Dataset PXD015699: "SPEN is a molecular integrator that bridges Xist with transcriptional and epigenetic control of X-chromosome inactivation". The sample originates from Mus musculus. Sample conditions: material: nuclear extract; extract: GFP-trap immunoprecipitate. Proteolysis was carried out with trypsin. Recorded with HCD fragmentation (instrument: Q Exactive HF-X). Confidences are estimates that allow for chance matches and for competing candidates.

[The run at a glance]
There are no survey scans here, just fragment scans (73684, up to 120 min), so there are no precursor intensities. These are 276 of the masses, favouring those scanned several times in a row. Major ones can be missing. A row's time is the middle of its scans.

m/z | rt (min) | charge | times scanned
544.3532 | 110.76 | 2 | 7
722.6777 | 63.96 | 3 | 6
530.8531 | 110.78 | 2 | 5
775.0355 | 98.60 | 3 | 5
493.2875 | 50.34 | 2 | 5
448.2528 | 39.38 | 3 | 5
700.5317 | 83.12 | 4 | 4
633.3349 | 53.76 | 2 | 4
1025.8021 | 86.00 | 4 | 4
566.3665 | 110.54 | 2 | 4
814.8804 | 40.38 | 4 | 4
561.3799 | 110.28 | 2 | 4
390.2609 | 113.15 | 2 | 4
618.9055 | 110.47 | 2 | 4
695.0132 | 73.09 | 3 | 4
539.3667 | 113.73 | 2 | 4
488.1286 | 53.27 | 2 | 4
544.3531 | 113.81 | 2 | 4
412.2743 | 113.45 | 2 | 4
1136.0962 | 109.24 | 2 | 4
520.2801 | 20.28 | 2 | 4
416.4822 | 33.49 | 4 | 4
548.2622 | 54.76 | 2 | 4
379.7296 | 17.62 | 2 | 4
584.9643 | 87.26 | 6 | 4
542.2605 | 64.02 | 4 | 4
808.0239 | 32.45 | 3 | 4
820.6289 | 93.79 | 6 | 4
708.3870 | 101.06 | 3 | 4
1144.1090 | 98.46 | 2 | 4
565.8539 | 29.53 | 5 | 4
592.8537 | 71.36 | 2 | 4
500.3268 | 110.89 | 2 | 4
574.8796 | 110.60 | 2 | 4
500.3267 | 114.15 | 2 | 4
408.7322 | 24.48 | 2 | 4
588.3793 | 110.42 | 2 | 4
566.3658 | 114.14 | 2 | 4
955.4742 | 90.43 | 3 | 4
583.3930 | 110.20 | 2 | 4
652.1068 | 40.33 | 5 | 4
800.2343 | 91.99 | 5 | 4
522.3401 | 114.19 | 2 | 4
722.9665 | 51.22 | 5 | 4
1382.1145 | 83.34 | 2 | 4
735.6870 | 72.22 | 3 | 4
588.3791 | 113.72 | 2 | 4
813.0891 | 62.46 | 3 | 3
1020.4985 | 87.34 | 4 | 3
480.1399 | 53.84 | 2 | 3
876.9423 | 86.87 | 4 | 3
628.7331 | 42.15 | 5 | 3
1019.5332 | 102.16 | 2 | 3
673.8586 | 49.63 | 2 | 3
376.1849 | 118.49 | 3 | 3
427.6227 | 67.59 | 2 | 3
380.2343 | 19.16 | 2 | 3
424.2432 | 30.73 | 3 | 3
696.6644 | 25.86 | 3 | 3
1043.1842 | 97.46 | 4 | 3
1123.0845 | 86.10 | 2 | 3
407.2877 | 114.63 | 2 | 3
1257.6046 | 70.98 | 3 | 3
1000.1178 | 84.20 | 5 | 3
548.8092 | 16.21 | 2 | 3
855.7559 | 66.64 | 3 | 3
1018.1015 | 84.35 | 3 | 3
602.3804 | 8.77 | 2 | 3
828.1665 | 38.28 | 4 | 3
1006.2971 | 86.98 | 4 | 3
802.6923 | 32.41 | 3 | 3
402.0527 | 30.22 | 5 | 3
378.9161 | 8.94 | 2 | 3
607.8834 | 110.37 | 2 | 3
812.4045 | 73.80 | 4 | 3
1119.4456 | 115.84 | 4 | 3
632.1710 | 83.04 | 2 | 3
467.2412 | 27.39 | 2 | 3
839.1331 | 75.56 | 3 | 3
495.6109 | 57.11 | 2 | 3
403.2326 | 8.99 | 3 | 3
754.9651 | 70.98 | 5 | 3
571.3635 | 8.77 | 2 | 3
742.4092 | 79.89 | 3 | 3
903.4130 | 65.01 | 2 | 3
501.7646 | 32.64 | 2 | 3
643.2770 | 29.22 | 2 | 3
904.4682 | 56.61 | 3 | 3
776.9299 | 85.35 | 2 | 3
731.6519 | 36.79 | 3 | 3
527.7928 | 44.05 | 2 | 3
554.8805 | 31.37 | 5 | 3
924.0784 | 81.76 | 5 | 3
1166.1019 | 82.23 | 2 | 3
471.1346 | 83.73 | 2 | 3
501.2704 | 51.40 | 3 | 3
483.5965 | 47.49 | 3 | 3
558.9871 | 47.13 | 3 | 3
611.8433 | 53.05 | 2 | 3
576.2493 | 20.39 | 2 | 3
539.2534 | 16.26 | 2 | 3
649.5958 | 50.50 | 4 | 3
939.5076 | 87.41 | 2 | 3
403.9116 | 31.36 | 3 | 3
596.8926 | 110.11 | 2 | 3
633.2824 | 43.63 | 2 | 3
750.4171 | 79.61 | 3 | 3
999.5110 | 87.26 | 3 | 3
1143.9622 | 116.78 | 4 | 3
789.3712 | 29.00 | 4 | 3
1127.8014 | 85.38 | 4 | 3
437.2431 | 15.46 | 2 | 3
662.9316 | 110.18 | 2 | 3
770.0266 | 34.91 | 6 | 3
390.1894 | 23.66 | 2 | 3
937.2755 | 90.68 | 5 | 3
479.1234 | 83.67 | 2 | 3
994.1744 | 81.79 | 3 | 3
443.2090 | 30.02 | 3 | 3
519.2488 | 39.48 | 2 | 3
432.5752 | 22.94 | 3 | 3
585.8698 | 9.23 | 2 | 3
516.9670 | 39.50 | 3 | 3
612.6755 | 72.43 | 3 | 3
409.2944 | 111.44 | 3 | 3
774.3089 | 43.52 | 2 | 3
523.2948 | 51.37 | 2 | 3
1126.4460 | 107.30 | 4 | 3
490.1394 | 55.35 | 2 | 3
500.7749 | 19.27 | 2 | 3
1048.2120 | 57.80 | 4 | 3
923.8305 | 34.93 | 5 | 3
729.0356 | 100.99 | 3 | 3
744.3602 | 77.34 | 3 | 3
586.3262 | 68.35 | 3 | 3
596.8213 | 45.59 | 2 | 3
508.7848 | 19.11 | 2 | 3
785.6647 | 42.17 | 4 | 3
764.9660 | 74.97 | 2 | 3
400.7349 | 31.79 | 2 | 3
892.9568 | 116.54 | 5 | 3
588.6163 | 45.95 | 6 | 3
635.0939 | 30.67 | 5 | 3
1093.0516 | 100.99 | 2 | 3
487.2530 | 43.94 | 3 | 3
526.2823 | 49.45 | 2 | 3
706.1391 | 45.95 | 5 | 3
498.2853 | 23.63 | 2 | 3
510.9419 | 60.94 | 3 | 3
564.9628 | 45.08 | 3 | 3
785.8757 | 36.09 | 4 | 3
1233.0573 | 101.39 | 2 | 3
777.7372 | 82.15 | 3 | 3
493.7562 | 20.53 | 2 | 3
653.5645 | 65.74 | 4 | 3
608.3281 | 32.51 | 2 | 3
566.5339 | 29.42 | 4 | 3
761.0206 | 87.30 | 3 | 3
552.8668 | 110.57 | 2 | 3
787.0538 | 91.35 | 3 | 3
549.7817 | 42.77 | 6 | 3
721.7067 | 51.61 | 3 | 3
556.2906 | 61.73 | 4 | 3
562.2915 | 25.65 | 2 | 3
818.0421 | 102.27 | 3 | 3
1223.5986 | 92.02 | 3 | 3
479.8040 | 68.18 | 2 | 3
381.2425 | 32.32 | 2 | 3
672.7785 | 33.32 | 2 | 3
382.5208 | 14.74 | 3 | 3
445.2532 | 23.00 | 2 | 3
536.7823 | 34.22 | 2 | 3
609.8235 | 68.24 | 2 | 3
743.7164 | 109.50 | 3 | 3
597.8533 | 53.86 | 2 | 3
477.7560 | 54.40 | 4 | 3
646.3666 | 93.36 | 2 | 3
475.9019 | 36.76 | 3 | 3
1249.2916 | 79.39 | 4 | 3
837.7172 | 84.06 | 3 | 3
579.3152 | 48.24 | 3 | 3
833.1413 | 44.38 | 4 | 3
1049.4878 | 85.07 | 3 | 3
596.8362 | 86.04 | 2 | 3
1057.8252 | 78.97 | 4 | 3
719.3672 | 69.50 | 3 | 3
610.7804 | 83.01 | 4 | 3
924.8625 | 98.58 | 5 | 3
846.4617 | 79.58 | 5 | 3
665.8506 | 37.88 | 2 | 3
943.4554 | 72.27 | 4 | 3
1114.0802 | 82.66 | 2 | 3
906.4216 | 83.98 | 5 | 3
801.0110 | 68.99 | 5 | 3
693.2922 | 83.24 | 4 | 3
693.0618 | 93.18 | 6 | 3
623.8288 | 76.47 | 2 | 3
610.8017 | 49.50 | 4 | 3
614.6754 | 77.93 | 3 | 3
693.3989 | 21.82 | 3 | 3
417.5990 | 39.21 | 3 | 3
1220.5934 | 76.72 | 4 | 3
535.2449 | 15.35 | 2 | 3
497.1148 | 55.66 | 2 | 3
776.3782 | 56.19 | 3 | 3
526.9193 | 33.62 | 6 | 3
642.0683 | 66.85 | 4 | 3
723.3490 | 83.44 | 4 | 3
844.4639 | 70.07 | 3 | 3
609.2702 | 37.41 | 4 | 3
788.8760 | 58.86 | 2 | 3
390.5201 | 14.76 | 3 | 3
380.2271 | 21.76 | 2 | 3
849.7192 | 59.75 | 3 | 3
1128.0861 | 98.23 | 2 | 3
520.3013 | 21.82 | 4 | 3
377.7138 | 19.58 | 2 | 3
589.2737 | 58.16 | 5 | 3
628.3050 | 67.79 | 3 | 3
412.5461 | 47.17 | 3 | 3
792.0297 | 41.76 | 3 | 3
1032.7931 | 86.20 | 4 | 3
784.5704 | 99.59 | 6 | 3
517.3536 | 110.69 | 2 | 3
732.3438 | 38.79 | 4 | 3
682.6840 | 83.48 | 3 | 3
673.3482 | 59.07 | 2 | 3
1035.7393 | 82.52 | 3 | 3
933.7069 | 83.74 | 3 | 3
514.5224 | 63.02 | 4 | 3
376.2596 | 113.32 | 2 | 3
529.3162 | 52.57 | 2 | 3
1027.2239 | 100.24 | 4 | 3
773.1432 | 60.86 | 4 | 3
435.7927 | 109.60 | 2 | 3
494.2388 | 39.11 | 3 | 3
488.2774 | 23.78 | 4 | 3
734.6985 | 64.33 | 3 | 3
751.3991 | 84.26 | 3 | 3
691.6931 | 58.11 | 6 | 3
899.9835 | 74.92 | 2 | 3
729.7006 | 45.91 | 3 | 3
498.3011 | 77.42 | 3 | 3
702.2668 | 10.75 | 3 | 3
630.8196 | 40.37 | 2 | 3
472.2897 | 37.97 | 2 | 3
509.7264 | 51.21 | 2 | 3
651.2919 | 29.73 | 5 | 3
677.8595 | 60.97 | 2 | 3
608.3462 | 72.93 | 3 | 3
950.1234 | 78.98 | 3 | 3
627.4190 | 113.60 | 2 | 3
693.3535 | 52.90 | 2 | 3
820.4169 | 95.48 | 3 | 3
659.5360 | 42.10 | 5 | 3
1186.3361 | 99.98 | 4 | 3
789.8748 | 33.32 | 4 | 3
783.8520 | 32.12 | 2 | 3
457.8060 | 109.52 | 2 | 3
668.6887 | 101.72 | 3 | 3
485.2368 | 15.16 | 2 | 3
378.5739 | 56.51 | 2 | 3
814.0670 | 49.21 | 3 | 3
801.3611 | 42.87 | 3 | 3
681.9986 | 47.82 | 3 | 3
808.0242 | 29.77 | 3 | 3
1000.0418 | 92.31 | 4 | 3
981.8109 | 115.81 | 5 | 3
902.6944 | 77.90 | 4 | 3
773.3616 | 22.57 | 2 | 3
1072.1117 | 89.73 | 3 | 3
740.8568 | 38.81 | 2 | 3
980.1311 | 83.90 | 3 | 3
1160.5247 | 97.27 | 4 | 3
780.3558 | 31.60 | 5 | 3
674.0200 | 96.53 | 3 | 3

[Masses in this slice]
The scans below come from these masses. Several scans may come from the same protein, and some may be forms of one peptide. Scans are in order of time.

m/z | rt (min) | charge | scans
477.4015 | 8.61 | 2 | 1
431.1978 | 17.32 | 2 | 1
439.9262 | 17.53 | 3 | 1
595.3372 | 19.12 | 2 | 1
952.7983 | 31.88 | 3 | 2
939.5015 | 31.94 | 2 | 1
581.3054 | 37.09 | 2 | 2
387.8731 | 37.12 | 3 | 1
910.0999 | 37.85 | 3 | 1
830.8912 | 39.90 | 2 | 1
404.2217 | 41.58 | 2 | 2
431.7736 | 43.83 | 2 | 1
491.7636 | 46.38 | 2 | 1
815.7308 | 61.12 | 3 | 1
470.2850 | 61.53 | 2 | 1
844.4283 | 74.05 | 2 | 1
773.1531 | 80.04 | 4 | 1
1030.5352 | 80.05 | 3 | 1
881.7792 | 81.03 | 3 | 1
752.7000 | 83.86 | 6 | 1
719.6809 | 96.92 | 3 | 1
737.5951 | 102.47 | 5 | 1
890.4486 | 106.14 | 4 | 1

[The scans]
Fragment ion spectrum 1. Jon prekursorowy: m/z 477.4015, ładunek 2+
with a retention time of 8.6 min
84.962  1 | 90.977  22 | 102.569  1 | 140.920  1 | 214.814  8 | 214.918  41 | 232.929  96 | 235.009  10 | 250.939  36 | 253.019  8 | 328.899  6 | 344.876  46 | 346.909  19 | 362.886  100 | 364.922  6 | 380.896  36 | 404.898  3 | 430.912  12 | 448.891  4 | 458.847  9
Fragment ions: -
Proposed sequence: no reliable match

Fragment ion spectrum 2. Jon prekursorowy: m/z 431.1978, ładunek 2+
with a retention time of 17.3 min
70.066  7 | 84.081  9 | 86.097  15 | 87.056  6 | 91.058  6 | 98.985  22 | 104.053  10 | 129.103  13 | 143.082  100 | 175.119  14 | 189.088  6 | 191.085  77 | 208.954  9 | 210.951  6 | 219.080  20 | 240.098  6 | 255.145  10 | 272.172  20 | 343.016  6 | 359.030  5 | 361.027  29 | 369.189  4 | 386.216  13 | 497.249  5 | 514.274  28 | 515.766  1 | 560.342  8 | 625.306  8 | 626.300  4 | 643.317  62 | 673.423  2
Fragment ions:
175.119 → y1 +R
272.172 → y2 +P
386.216 → y3 +N
514.274 → y4 +Q
643.317 → y5 +E
219.080 → b2 +SM
255.145 → y2-NH3
369.189 → y3-NH3
497.249 → y4-NH3
625.306 → y5-H2O
191.085 → a2
70.066 → imm. P
87.056 → imm. N
104.053 → imm. M
Proposed sequence: SMEQNPR (99%)
Source protein: Myb-binding protein 1A (Mybbp1a, Q7TPV4)

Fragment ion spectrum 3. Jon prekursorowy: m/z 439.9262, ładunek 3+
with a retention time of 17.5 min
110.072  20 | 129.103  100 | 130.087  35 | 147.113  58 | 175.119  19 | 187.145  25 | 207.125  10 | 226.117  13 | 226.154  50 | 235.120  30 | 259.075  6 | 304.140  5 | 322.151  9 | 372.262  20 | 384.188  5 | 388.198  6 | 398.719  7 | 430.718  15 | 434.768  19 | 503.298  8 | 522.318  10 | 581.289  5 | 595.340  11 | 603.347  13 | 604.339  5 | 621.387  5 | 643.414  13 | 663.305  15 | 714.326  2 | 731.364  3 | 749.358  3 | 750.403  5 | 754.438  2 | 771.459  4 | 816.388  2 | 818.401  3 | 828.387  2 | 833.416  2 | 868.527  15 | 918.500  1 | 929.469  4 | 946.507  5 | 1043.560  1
Fragment ions:
147.113 → y1 +K
372.262 → y3 +PK
643.414 → y6 +SAL
868.527 → y8 +PQ
434.768 → y8++
503.298 → y9++ +H
595.340 → y11++ +SP
946.507 → b9
1043.560 → b10 +P
129.103 → y1-H2O
130.087 → y1-NH3
754.438 → y7-NH3
304.140 → internal SPH-H2O
322.151 → internal SPH
384.188 → internal PQSA
110.072 → imm. H
Proposed sequence: KSPHPQSALPKK (99%)
Source protein: Myb-binding protein 1A (Mybbp1a, Q7TPV4)

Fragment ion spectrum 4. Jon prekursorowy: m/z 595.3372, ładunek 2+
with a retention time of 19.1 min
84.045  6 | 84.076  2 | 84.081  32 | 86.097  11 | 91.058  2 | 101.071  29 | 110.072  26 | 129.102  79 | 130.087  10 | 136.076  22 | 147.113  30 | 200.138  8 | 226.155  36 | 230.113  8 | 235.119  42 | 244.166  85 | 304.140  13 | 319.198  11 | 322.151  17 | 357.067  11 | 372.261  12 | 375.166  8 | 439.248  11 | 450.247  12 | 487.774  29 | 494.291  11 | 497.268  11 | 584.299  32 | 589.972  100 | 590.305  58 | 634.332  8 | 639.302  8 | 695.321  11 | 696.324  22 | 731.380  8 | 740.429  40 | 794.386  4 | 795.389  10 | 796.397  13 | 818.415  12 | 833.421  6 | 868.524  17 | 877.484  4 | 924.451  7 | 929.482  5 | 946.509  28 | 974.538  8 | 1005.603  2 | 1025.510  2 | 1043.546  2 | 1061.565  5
Relative to scan 3, the neutral mass is about 128.10 Da lighter. Shared peaks include that scan's b9 and y1. Shifted by that mass, divided by the ion's charge: that scan's y3 to 244.166 (y2 here), y8 to 740.429 (y7 here), y9++ to 439.248 (y8++ here).
Fragment ions:
147.113 → y1 +K
244.166 → y2 +P
740.429 → y7
877.484 → y8 +H
439.248 → y8++
974.538 → y9 +P
487.774 → y9++
1061.565 → y10 +S
450.247 → b4
833.421 → b8
946.509 → b9 +L
129.102 → y1-H2O
130.087 → y1-NH3
226.155 → y2-H2O
929.482 → b9-NH3
304.140 → internal SPH-H2O
322.151 → internal SPH
497.268 → internal PQSAL
84.045 → imm. Q-NH3
84.081 → imm. K-NH3
86.097 → imm. L/I
101.071 → imm. Q
110.072 → imm. H
Proposed sequence: KSPHPQSALPK (99%)
Source protein: Myb-binding protein 1A (Mybbp1a, Q7TPV4)

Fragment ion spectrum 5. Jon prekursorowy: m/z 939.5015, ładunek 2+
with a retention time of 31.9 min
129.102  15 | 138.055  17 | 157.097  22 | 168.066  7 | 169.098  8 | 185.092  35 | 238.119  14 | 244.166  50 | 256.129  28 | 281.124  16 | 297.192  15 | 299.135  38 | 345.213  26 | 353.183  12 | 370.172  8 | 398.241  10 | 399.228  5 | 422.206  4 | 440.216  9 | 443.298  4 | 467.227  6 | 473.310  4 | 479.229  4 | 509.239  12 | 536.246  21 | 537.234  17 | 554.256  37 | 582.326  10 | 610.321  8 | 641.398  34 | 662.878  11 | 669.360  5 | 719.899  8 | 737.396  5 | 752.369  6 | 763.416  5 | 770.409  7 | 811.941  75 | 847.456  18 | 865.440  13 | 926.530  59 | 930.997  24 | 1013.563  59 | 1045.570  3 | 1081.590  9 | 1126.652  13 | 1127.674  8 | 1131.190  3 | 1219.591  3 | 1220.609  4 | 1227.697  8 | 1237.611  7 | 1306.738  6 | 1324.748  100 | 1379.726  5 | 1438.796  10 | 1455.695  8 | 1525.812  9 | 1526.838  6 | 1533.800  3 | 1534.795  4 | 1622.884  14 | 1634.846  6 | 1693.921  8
Fragment ions:
244.166 → y2 +PK
345.213 → y3 +T
473.310 → y4 +K
641.398 → y6 +PA
926.530 → y9 +PST
1013.563 → y10 +S
1126.652 → y11 +L
1227.697 → y12 +T
1324.748 → y13 +P
662.878 → y13++
1438.796 → y14 +N
719.899 → y14++
1525.812 → y15 +S
763.416 → y15++
1622.884 → y16 +P
811.941 → y16++
1693.921 → y17 +A
847.456 → y17++
185.092 → b2 +SP
256.129 → b3 +A
353.183 → b4 +P
440.216 → b5 +S
554.256 → b6 +N
865.440 → b9 +PTL
1237.611 → b13
1533.800 → b16 +PAK
1634.846 → b17 +T
129.102 → y1-H2O
1306.738 → y13-H2O
238.119 → b3-H2O
422.206 → b5-H2O
536.246 → b6-H2O
537.234 → b6-NH3
1219.591 → b13-H2O
157.097 → a2
930.997 → parent-NH3++
169.098 → internal PA
281.124 → internal PSN-H2O
297.192 → internal PAK
299.135 → internal PSN
370.172 → internal APSN
398.241 → internal TPAK
467.227 → internal PAPSN
582.326 → internal PSTPAK
610.321 → internal PSNPTL
1534.795 → b16 isotope
Proposed sequence: SPAPSNPTLSPSTPAKTPK (99%)
Source protein: Myb-binding protein 1A (Mybbp1a, Q7TPV4)

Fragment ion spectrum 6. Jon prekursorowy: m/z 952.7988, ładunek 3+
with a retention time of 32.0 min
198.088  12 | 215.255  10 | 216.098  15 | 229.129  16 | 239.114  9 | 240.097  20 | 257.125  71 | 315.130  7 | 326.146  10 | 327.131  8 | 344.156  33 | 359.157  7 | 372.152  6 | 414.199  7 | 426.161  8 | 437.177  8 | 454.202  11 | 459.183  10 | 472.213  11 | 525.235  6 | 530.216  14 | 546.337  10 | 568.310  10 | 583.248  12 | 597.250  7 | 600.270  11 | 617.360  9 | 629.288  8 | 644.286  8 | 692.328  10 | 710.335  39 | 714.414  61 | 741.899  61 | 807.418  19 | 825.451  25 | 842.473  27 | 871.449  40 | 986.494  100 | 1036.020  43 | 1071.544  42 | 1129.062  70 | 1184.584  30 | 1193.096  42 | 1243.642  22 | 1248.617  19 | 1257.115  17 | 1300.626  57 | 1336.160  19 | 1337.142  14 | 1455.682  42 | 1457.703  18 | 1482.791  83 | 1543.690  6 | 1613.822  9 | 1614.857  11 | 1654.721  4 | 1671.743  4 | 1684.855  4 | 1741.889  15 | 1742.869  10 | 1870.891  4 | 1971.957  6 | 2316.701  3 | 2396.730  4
Fragment ions:
617.360 → y6
714.414 → y7 +P
842.473 → y8 +Q
1482.791 → y15
741.899 → y15++
1613.822 → y16 +M
807.418 → y16++
1684.855 → y17 +A
1741.889 → y18 +G
871.449 → y18++
1971.957 → y20 +TE
986.494 → y20++
1036.020 → y21++ +V
1071.544 → y22++ +A
1129.062 → y23++ +D
1193.096 → y24++ +Q
1257.115 → y25++ +Q
1300.626 → y26++ +S
1336.160 → y27++ +A
257.125 → b3 +NAA
344.156 → b4 +S
472.213 → b5 +Q
600.270 → b6 +Q
825.451 → y8-NH3
1184.584 → y24-NH3++
1248.617 → y25-NH3++
239.114 → b3-H2O
240.097 → b3-NH3
326.146 → b4-H2O
327.131 → b4-NH3
454.202 → b5-H2O
583.248 → b6-NH3
229.129 → a3
198.088 → internal SQ-H2O
216.098 → internal SQ
315.130 → internal QDA
359.157 → internal TEGA
372.152 → internal QQD
414.199 → internal QDAV
459.183 → internal SQQD
568.310 → internal PPSTGK
Proposed sequence: NAASQQDAVTEGAMPAATGKDQPPSTGKK (99%)
Source protein: Myb-binding protein 1A (Mybbp1a, Q7TPV4)

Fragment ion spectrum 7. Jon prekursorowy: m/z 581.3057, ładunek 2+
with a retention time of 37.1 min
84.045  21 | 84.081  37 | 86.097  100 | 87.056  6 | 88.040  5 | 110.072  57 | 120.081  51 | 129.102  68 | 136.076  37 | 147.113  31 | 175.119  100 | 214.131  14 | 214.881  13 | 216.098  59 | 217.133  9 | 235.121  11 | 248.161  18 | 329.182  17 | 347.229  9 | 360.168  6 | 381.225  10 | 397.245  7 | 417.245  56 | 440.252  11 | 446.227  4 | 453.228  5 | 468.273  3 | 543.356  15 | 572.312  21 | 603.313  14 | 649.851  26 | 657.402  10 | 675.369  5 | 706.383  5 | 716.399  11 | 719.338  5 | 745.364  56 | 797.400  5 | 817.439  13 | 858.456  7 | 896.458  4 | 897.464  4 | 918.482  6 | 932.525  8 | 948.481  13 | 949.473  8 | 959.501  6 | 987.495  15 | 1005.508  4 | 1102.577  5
Fragment ions:
175.119 → y1 +R
417.245 → y3 +IE
603.313 → y5 +AD
716.399 → y6 +L
817.439 → y7 +T
948.481 → y8 +M
214.131 → b2 +GR
446.227 → b4 +MT
745.364 → b7 +LAD
858.456 → b8 +I
987.495 → b9 +E
959.501 → a9
84.045 → imm. E-H2O
86.097 → imm. L/I
88.040 → imm. D
Proposed sequence: GRMTLADIER (99%)
Source protein: Electrogenic aspartate/glutamate antiporter SLC25A13, mitochondrial (Slc25a13, Q9QXX4)

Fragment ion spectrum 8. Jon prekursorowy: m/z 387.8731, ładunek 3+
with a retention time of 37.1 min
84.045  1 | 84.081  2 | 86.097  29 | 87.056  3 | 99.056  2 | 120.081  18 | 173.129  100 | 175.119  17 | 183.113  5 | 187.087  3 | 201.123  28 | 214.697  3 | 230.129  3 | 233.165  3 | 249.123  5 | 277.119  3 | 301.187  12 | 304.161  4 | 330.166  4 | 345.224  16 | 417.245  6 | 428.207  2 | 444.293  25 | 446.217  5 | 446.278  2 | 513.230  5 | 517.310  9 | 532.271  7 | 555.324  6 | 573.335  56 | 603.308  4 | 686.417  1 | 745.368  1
Same neutral mass as scan 7, at another charge and at about the same time. The peaks in common include that scan's b4, b7, y1, y3 and y5.
Fragment ions:
175.119 → y1 +R
304.161 → y2 +E
417.245 → y3 +I
532.271 → y4 +D
603.308 → y5 +A
446.217 → b4
745.368 → b7 +LAD
99.056 → b2-NH3++
428.207 → b4-H2O
84.045 → imm. E-H2O
86.097 → imm. L/I
Proposed sequence: GRMTLADIER (99%)
Source protein: Electrogenic aspartate/glutamate antiporter SLC25A13, mitochondrial (Slc25a13, Q9QXX4)

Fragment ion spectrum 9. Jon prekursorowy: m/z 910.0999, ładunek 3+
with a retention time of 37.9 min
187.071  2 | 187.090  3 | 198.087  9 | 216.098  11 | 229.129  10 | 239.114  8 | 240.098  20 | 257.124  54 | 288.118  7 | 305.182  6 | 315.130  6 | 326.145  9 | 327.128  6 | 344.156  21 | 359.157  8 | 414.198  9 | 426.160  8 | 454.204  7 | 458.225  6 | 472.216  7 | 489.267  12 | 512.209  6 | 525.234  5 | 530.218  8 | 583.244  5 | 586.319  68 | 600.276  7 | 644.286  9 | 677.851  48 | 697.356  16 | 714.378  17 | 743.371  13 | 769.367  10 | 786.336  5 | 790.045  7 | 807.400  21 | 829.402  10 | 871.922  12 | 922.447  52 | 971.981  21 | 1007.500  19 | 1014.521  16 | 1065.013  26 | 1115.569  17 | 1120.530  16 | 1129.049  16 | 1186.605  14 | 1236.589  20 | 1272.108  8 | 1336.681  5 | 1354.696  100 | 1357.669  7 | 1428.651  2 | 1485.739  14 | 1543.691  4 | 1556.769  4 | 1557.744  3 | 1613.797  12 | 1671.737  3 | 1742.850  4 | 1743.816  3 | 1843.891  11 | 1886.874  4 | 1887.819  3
Against scan 6, the neutral mass is about 128.10 Da lighter. The peaks in common include scan 6's b3, b4, b5 and b6. Moved by the same mass, divided by the ion's charge: scan 6's y6 to 489.267 (y5 here), y7 to 586.319 (y6 here), y8 to 714.378 (y7 here), y15 to 1354.696 (y14 here), y15++ to 677.851 (y14++ here).
Fragment ions:
305.182 → y3 +TGK
489.267 → y5 +PS
586.319 → y6 +P
714.378 → y7 +Q
829.402 → y8 +D
1014.521 → y10 +GK
1115.569 → y11 +T
1186.605 → y12 +A
1354.696 → y14 +PA
677.851 → y14++
1485.739 → y15 +M
743.371 → y15++
1556.769 → y16 +A
1613.797 → y17 +G
807.400 → y17++
1742.850 → y18 +E
871.922 → y18++
1843.891 → y19 +T
922.447 → y19++
971.981 → y20++ +V
1007.500 → y21++ +A
1065.013 → y22++ +D
1129.049 → y23++ +Q
1236.589 → y25++ +SQ
1272.108 → y26++ +A
257.124 → b3 +NAA
344.156 → b4 +S
472.216 → b5 +Q
600.276 → b6 +Q
786.336 → b8 +DA
697.356 → y7-NH3
1336.681 → y14-H2O
239.114 → b3-H2O
240.098 → b3-NH3
326.145 → b4-H2O
327.128 → b4-NH3
454.204 → b5-H2O
583.244 → b6-NH3
229.129 → a3
187.071 → internal DA
198.087 → internal SQ-H2O
216.098 → internal SQ
288.118 → internal TEG
315.130 → internal QDA
359.157 → internal TEGA
414.198 → internal QDAV
Proposed sequence: NAASQQDAVTEGAMPAATGKDQPPSTGK (99%)
Source protein: Myb-binding protein 1A (Mybbp1a, Q7TPV4)

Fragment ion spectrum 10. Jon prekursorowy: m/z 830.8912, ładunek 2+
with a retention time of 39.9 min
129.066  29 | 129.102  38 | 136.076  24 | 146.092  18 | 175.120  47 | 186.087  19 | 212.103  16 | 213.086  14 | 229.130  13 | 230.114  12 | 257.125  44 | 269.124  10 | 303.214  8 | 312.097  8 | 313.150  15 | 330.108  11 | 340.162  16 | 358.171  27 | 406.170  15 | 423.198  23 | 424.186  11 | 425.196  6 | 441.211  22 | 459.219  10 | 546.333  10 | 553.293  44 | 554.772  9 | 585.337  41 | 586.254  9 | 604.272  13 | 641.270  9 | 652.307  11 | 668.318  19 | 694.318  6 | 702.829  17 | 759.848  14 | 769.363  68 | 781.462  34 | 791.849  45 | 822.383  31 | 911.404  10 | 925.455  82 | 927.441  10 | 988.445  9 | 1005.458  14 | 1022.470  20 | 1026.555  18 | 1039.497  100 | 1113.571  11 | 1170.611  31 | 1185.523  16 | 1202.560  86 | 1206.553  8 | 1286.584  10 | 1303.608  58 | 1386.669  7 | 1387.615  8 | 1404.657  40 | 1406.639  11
Fragment ions:
303.214 → y2 +RK
553.293 → y4 +CF
668.318 → y5 +D
769.363 → y6 +T
925.455 → y8 +GV
1039.497 → y9 +N
1202.560 → y10 +Y
1303.608 → y11 +T
652.307 → y11++
1404.657 → y12 +T
702.829 → y12++
129.066 → b2 +AG
257.125 → b3 +Q
358.171 → b4 +T
459.219 → b5 +T
129.102 → y1-H2O
1022.470 → y9-NH3
1185.523 → y10-NH3
1286.584 → y11-NH3
694.318 → y12-NH3++
340.162 → b4-H2O
441.211 → b5-H2O
604.272 → b6-H2O
229.130 → a3
822.383 → parent-NH3++
186.087 → internal GQ
212.103 → internal QT-H2O
230.114 → internal QT
136.076 → imm. Y
Proposed sequence: AGQTTYNGVTDCFRK (99%)
Source protein: Electrogenic aspartate/glutamate antiporter SLC25A13, mitochondrial (Slc25a13, Q9QXX4)

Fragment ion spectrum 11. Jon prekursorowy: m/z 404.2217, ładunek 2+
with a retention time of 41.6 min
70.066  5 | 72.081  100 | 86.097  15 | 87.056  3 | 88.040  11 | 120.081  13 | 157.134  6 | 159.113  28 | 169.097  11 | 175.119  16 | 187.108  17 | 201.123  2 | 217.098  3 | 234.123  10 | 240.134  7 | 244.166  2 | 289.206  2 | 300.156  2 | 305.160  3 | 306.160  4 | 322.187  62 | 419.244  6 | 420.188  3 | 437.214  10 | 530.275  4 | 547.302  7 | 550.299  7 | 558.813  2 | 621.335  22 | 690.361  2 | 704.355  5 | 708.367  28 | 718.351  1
Fragment ions:
175.119 → y1 +R
322.187 → y2 +F
437.214 → y3 +D
550.299 → y4 +I
621.335 → y5 +A
708.367 → y6 +S
187.108 → b2 +VS
305.160 → y2-NH3
420.188 → y3-NH3
690.361 → y6-H2O
169.097 → b2-H2O
240.134 → b3-H2O
159.113 → a2
300.156 → internal AID
72.081 → imm. V
86.097 → imm. L/I
88.040 → imm. D
120.081 → imm. F
Proposed sequence: VSAIDFR (99%)
Source protein: Electrogenic aspartate/glutamate antiporter SLC25A13, mitochondrial (Slc25a13, Q9QXX4)

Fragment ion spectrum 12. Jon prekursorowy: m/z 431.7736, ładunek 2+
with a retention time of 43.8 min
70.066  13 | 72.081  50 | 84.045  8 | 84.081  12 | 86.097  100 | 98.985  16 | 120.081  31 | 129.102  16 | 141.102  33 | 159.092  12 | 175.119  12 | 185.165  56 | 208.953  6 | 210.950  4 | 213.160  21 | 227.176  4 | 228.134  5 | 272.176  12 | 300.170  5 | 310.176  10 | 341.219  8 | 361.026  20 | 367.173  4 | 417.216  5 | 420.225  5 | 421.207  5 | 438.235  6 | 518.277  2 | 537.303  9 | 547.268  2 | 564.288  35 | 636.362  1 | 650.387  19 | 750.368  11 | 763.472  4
Fragment ions:
310.176 → y2 +YK
438.235 → y3 +Q
537.303 → y4 +V
650.387 → y5 +L
763.472 → y6 +L
213.160 → b2 +VL
129.102 → y1-H2O
420.225 → y3-H2O
421.207 → y3-NH3
185.165 → a2
227.176 → internal LL
228.134 → internal VQ
341.219 → internal LVQ
72.081 → imm. V
84.045 → imm. Q-NH3
84.081 → imm. K-NH3
86.097 → imm. L/I
Proposed sequence: VLLVQYK (98%)
Source protein: Serine/threonine-protein kinase N3 (Pkn3, Q8K045) (or a close relative)

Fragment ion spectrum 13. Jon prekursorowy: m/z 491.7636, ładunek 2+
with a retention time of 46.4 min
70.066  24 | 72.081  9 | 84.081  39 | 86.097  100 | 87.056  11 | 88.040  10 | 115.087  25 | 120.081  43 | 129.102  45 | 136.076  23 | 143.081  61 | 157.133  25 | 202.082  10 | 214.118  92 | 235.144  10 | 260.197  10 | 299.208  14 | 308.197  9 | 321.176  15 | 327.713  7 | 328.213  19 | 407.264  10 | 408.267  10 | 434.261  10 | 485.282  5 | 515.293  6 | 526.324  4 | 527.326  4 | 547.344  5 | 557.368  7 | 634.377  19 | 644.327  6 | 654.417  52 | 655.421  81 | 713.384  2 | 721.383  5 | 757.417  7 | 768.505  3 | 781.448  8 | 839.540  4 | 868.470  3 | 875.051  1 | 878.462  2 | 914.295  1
Fragment ions:
321.176 → y3 +SSK
434.261 → y4 +L
547.344 → y5 +I
634.377 → y6 +S
781.448 → y7 +F
868.470 → y8 +S
202.082 → b2 +NS
129.102 → y1-H2O
87.056 → a1
84.081 → imm. K-NH3
86.097 → imm. L/I
120.081 → imm. F
Proposed sequence: NSFSILSSK (99%)
Source protein: Transcription factor Sp2 (Sp2, Q9D2H6)

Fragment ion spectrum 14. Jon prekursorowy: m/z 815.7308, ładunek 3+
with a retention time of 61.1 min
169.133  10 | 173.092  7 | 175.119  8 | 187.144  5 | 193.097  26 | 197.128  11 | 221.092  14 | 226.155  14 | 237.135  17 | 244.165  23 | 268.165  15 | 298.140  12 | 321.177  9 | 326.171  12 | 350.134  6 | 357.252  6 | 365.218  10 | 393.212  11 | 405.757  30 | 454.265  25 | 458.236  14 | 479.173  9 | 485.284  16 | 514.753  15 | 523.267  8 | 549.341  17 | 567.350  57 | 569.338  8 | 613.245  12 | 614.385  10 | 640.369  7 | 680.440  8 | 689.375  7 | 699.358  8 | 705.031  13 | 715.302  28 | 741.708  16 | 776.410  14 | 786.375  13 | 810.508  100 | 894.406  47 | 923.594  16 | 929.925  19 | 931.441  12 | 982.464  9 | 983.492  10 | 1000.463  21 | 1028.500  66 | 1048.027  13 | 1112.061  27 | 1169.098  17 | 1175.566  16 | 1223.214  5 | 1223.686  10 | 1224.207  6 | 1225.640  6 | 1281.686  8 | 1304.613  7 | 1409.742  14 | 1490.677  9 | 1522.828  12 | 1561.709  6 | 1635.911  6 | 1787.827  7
Fragment ions:
321.177 → y3 +SSK
458.236 → y4 +H
931.441 → y9
1028.500 → y10 +P
514.753 → y10++
1175.566 → y11 +F
1304.613 → y12 +E
1490.677 → y14 +GE
1561.709 → y15 +A
894.406 → y17++ +PE
929.925 → y18++ +A
173.092 → b2 +AT
268.165 → b3-H2O
640.369 → b7-H2O
298.140 → internal APE
613.245 → internal PEAGEE
Proposed sequence: ATLTSLAPEAGEEFPGSDTIHSSK (90%)
Source protein: E3 ubiquitin-protein ligase RNF169 (Rnf169, E9Q7F2)
Probable second peptide in the scan: GYEEVHVPALKPKPFGSEEQLLPVEKLPK (4+, m/z 815.45): b2 221.092, y2 244.165, b3 350.134, y3 357.252, b4 479.173, y5 614.385, b6 715.302, y7 810.508, y8 923.594, b9 982.464

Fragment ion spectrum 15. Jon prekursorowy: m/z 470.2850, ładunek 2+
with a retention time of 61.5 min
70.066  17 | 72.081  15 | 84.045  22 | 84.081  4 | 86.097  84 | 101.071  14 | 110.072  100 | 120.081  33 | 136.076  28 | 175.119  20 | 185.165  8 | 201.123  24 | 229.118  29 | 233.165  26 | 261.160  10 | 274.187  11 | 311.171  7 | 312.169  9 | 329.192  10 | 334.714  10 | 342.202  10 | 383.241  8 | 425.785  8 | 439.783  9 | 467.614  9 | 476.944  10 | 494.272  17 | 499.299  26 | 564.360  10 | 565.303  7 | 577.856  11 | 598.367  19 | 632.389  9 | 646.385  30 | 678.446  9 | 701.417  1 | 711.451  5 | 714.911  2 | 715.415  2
Fragment ions:
175.119 → y1 +R
329.192 → y3 +PG
499.299 → y5 +AV
598.367 → y6 +V
711.451 → y7 +L
229.118 → b2 +DL
342.202 → b3 +L
312.169 → y3-NH3
201.123 → a2
70.066 → imm. P
72.081 → imm. V
86.097 → imm. L/I
Proposed sequence: DLLVAVPGR (99%)
Source protein: Serine/threonine-protein kinase N3 (Pkn3, Q8K045)

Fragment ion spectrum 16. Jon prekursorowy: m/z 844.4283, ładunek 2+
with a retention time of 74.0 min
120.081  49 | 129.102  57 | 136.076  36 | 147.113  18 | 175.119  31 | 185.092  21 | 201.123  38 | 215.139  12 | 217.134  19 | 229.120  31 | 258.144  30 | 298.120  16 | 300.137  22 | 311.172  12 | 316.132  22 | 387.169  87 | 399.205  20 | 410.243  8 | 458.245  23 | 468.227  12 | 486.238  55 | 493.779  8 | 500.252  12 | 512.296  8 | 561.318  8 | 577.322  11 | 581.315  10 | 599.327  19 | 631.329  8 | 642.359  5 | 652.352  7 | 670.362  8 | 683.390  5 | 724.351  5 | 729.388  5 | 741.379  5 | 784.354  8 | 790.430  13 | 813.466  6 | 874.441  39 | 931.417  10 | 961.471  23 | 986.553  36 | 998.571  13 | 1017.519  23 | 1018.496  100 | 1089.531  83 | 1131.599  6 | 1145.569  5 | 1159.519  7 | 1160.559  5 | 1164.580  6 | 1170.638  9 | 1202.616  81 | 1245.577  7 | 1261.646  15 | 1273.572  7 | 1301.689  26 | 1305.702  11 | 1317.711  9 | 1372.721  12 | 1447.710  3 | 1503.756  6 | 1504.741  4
Fragment ions:
175.119 → y1 +R
561.318 → y4 +SWL
874.441 → y7 +PSE
961.471 → y8 +S
1018.496 → y9 +G
1089.531 → y10 +A
1202.616 → y11 +L
1301.689 → y12 +V
1372.721 → y13 +A
1503.756 → y14 +M
185.092 → b2 +SP
316.132 → b3 +M
387.169 → b4 +A
486.238 → b5 +V
599.327 → b6 +L
670.362 → b7 +A
298.120 → b3-H2O
468.227 → b5-H2O
581.315 → b6-H2O
652.352 → b7-H2O
458.245 → a5
300.137 → internal PMA
399.205 → internal PMAV
Proposed sequence: SPMAVLAGSPSESWLR (99%)
Source protein: Serine/threonine-protein kinase N3 (Pkn3, Q8K045)

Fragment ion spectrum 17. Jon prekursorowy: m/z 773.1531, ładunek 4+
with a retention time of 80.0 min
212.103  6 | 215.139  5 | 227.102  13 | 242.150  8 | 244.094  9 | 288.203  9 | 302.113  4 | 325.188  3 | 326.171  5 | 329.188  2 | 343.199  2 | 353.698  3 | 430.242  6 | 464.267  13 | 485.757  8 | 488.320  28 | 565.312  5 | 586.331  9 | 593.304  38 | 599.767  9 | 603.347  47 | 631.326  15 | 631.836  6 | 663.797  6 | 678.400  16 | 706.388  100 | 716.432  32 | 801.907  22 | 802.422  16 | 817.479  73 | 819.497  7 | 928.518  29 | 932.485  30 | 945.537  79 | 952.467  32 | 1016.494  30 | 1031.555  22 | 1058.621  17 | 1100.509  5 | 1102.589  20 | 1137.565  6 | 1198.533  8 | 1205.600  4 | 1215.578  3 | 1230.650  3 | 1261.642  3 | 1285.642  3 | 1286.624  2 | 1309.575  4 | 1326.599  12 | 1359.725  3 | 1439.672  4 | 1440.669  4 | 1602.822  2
Fragment ions:
288.203 → y2 +LR
488.320 → y4 +SL
603.347 → y5 +D
716.432 → y6 +I
817.479 → y7 +T
945.537 → y8 +Q
1058.621 → y9 +I
430.242 → b4
593.304 → b5 +Y
706.388 → b6 +L
353.698 → b6++
932.485 → b8 +PE
1031.555 → b9 +V
1102.589 → b10 +A
1359.725 → b12 +KE
1602.822 → b14 +QD
801.907 → b14++
952.467 → b16++ +WD
1016.494 → b17++ +Q
928.518 → y8-NH3
464.267 → y8-H2O++
565.312 → a5
215.139 → internal TI
227.102 → internal PE
242.150 → internal QI
244.094 → internal QD
302.113 → internal DW
325.188 → internal IQT-H2O
326.171 → internal PEV
343.199 → internal IQT
Proposed sequence: RTATYLPEVAKEQDWDQIQTIDSLLR (99%)
Source protein: AMMECR1-like protein (Ammecr1l, Q8JZZ6)

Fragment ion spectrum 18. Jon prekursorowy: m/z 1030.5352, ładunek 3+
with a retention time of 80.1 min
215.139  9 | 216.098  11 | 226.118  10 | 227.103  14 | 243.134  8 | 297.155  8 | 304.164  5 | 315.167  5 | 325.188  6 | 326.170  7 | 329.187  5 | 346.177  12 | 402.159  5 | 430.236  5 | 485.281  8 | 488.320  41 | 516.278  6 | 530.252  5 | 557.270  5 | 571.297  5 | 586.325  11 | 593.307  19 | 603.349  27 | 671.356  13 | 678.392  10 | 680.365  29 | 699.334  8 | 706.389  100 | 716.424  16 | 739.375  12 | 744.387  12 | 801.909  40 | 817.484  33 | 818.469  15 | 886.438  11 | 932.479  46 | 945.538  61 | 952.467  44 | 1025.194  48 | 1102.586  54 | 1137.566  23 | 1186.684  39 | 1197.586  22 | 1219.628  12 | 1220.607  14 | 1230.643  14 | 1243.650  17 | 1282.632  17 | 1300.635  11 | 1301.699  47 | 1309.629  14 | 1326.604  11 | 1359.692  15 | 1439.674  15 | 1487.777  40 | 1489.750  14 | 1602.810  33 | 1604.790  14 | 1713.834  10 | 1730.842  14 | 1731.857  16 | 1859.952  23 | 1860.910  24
Same neutral mass as scan 17, in a different charge state and at about the same time. The peaks in common include that scan's b14, b14++, b16++, y4, y5, y6, y7 and y8.
Fragment ions:
488.320 → y4
603.349 → y5 +D
716.424 → y6 +I
817.484 → y7 +T
945.538 → y8 +Q
1186.684 → y10 +QI
1301.699 → y11 +D
1730.842 → y14 +QDW
329.187 → b3 +RTA
430.236 → b4 +T
593.307 → b5 +Y
297.155 → b5++
706.389 → b6 +L
932.479 → b8 +PE
516.278 → b9++ +V
1102.586 → b10 +A
680.365 → b12++ +KE
1487.777 → b13 +Q
744.387 → b13++
1602.810 → b14 +D
801.909 → b14++
952.467 → b16++ +WD
586.325 → y5-NH3
1713.834 → y14-NH3
671.356 → b12-H2O++
886.438 → b15-NH3++
678.392 → a6
215.139 → internal TI
227.103 → internal PE
326.170 → internal PEV
1731.857 → y14 isotope
Proposed sequence: RTATYLPEVAKEQDWDQIQTIDSLLR (99%)
Source protein: AMMECR1-like protein (Ammecr1l, Q8JZZ6)

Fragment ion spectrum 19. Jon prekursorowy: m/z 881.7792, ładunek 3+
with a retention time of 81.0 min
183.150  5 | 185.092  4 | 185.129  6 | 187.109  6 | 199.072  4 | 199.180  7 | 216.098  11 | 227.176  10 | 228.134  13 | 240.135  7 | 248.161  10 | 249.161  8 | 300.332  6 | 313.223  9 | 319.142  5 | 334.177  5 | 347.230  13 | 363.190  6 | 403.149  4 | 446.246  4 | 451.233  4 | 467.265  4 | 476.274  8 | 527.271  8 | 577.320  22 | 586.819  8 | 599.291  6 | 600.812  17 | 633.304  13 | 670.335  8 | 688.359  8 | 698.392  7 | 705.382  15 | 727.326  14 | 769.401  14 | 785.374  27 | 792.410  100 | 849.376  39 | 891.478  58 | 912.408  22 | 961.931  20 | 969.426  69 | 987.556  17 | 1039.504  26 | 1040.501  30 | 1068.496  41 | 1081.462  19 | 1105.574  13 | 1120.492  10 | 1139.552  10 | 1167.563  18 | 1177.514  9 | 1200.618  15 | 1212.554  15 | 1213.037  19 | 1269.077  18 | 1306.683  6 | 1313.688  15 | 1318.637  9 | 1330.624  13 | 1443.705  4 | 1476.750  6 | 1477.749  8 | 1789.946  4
Fragment ions:
248.161 → y2 +TK
363.190 → y3 +D
727.326 → y6 +SNY
912.408 → y8 +GQ
969.426 → y9 +G
1068.496 → y10 +V
1167.563 → y11 +V
1330.624 → y12 +Y
1443.705 → y13 +L
599.291 → b5
670.335 → b6 +A
769.401 → b7 +V
527.271 → b10++ +IGN
1200.618 → b11 +F
600.812 → b11++
1313.688 → b12 +L
1476.750 → b13 +Y
319.142 → internal GNF
1477.749 → b13 isotope
Proposed sequence: YQHGIAVIGNFLYVVGGQSNYDTK (99%)
Source protein: Kelch-like protein 13 (Klhl13, Q80TF4) (or a close relative)

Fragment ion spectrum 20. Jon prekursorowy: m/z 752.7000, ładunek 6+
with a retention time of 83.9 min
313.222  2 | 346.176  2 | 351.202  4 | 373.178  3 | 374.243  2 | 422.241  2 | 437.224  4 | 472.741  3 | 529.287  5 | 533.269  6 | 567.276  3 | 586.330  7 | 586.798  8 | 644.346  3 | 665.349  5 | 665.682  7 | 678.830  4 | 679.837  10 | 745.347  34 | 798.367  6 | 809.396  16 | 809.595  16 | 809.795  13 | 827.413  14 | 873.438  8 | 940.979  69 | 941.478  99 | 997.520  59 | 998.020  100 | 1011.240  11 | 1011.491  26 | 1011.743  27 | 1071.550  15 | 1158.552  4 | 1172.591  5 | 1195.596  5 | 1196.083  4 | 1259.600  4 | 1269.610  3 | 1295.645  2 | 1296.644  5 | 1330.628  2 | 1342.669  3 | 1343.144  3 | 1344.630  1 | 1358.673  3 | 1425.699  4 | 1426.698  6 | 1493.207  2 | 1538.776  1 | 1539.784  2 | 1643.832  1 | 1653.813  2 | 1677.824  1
Fragment ions:
533.269 → y4
745.347 → y6 +PD
373.178 → y6++
873.438 → y7 +K
437.224 → y7++
472.741 → y8++ +A
529.287 → y9++ +I
1172.591 → y10 +D
586.798 → y10++
1358.673 → y11 +W
679.837 → y11++
940.979 → y15++
567.276 → b6
313.222 → internal IAK
941.478 → y15++ isotope
Proposed sequence: AEPATPAEAAQSDRHSLLEHSREFLDFFWDIAKPDQETR (60%); alternatively something unlisted (40%)
Source protein: Myb-binding protein 1A (Mybbp1a, Q7TPV4), if the peptide is right

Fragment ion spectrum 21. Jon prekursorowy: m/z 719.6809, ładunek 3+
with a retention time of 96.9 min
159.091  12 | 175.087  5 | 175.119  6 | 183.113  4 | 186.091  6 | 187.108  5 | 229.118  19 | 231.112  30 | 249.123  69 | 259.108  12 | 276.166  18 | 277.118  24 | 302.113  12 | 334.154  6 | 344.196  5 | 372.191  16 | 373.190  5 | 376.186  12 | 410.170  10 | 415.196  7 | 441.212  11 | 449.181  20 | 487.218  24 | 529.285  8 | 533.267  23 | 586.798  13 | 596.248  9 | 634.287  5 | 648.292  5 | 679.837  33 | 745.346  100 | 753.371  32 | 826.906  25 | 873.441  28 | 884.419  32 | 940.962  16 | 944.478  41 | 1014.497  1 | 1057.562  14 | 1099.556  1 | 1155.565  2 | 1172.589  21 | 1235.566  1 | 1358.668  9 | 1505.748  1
Fragment ions:
175.119 → y1 +R
276.166 → y2 +T
533.267 → y4 +QE
648.292 → y5 +D
745.346 → y6 +P
873.441 → y7 +K
944.478 → y8 +A
1057.562 → y9 +I
529.285 → y9++
1172.589 → y10 +D
586.798 → y10++
1358.668 → y11 +W
679.837 → y11++
1505.748 → y12 +F
753.371 → y12++
826.906 → y13++ +F
884.419 → y14++ +D
940.962 → y15++ +L
1014.497 → y16++ +F
277.118 → b2 +EF
1155.565 → y10-NH3
259.108 → b2-H2O
372.191 → b3-H2O
487.218 → b4-H2O
634.287 → b5-H2O
249.123 → a2
229.118 → internal LD
302.113 → internal WD
334.154 → internal FW
376.186 → internal FLD
410.170 → internal DFF
415.196 → internal WDI
449.181 → internal FWD
596.248 → internal DFFW
159.091 → imm. W
Proposed sequence: EFLDFFWDIAKPDQETR (99%)
Source protein: Myb-binding protein 1A (Mybbp1a, Q7TPV4)

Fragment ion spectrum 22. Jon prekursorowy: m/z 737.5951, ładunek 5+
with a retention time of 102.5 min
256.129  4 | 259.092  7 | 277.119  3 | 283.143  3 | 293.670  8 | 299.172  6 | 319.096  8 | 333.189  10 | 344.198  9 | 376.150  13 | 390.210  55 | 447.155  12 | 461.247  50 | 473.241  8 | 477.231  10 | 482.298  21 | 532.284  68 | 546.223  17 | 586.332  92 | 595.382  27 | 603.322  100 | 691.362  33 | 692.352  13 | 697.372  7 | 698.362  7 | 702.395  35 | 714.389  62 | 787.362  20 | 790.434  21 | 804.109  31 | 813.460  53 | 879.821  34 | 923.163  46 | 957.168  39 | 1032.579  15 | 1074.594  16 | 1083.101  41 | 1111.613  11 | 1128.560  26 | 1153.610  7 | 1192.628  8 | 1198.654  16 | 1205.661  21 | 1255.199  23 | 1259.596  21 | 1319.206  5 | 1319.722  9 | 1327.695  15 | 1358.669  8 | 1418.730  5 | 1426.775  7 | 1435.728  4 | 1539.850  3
Fragment ions:
333.189 → y3 +GTR
390.210 → y4 +G
461.247 → y5 +A
532.284 → y6 +A
603.322 → y7 +A
702.395 → y8 +V
1032.579 → b18++
1083.101 → b19++ +T
1319.206 → b23++
879.821 → b23+++
957.168 → b25+++ +EC
1074.594 → b19-NH3++
344.198 → internal PFV
473.241 → internal PFVE
Proposed sequence: VSAIDFRDIMVTIRPHVLTPFVEECLVAAAGGTR (90%)
Source protein: Electrogenic aspartate/glutamate antiporter SLC25A13, mitochondrial (Slc25a13, Q9QXX4)

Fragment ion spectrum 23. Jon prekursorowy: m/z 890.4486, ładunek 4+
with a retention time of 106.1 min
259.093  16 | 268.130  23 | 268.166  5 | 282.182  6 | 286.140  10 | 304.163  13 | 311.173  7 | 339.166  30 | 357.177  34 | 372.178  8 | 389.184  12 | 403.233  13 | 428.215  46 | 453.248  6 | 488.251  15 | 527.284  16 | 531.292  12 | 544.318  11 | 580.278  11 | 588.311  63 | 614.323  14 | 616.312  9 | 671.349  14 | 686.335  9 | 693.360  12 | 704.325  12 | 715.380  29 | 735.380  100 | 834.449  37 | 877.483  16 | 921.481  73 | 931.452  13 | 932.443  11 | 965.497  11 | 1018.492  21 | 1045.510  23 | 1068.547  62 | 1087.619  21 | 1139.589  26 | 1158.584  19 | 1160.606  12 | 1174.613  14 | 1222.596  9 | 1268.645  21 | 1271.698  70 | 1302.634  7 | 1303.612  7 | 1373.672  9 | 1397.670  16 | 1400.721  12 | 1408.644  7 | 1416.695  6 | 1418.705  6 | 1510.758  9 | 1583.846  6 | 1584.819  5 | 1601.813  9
Fragment ions:
580.278 → y6
693.360 → y7 +L
877.483 → y9 +AL
1087.619 → y11 +PL
544.318 → y11++
1271.698 → y13 +PS
1601.813 → y16 +DSQ
286.140 → b3 +(ac)-AAT
357.177 → b4 +A
428.215 → b5 +A
527.284 → b6 +V
268.130 → b3-H2O
339.166 → b4-H2O
1397.670 → b14-NH3
282.182 → internal PLA
311.173 → internal PAAA
704.325 → internal PSDYLQ
Proposed sequence: (ac)-AATAAVSPSDYLQPAAATTQDSQPSPLALLAATCSK (90%)
Source protein: Transcription factor Sp2 (Sp2, Q9D2H6)
Probable second peptide in the scan: NLPQYVSNELLEEAFSVFGQVER (3+, m/z 890.11): y2 304.163, y3 403.233, b4 453.248, y4 531.292, y5 588.311, b5 616.312, b6 715.380, y6 735.380, y7 834.449, y8 921.481, y9 1068.547, y10 1139.589, b10 1158.584, y13 1510.758

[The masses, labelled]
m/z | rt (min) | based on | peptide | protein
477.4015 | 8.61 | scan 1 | unknown | -
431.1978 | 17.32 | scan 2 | SMEQNPR | Mybbp1a
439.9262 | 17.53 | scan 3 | KSPHPQSALPKK | Mybbp1a
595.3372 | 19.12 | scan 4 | KSPHPQSALPK | Mybbp1a
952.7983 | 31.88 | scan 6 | NAASQQDAVTEGAMPAATGKDQPPSTGKK | Mybbp1a
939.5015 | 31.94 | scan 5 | SPAPSNPTLSPSTPAKTPK | Mybbp1a
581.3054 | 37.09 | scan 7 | GRMTLADIER | Slc25a13
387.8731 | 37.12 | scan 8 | GRMTLADIER | Slc25a13
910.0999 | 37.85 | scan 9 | NAASQQDAVTEGAMPAATGKDQPPSTGK | Mybbp1a
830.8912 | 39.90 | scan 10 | AGQTTYNGVTDCFRK | Slc25a13
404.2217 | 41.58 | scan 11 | VSAIDFR | Slc25a13
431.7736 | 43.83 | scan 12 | VLLVQYK | Pkn3 (or a close relative)
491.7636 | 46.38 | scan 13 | NSFSILSSK | Sp2
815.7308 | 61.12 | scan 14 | ATLTSLAPEAGEEFPGSDTIHSSK | Rnf169
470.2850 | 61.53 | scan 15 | DLLVAVPGR | Pkn3
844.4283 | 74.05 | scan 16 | SPMAVLAGSPSESWLR | Pkn3
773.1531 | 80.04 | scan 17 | RTATYLPEVAKEQDWDQIQTIDSLLR | Ammecr1l
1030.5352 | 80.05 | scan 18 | RTATYLPEVAKEQDWDQIQTIDSLLR | Ammecr1l
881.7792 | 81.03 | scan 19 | YQHGIAVIGNFLYVVGGQSNYDTK | Klhl13 (or a close relative)
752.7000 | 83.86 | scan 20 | AEPATPAEAAQSDRHSLLEHSREFLDFFWDIAKPDQETR (uncertain) | Mybbp1a, if the peptide is right
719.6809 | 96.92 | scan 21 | EFLDFFWDIAKPDQETR | Mybbp1a
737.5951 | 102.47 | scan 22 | VSAIDFRDIMVTIRPHVLTPFVEECLVAAAGGTR | Slc25a13
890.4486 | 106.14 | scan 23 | (ac)-AATAAVSPSDYLQPAAATTQDSQPSPLALLAATCSK | Sp2

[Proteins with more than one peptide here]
- Scans 2, 3, 4, 5, 6, 9 and 21: 7 peptides of Myb-binding protein 1A (Mybbp1a, Q7TPV4). These scans cover residues 32-48, 625-631, 1195-1223, 1244-1262 and 1302-1313 of its 1344 residues. Scan 20 may belong here too.
- Scans 7, 8, 10, 11 and 22: 4 peptides of Electrogenic aspartate/glutamate antiporter SLC25A13, mitochondrial (Slc25a13, Q9QXX4). These scans cover residues 178-211, 283-292 and 555-569 of its 676 residues.
- Scans 12, 15 and 16: 3 peptides of Serine/threonine-protein kinase N3 (Pkn3, Q8K045). These scans cover residues 283-307 and 562-568 of its 878 residues. 1 of the peptides could also come from a close relative.
- Scans 13 and 23: 2 peptides of Transcription factor Sp2 (Sp2, Q9D2H6). These scans cover residues 9-44 and 82-90 of its 612 residues.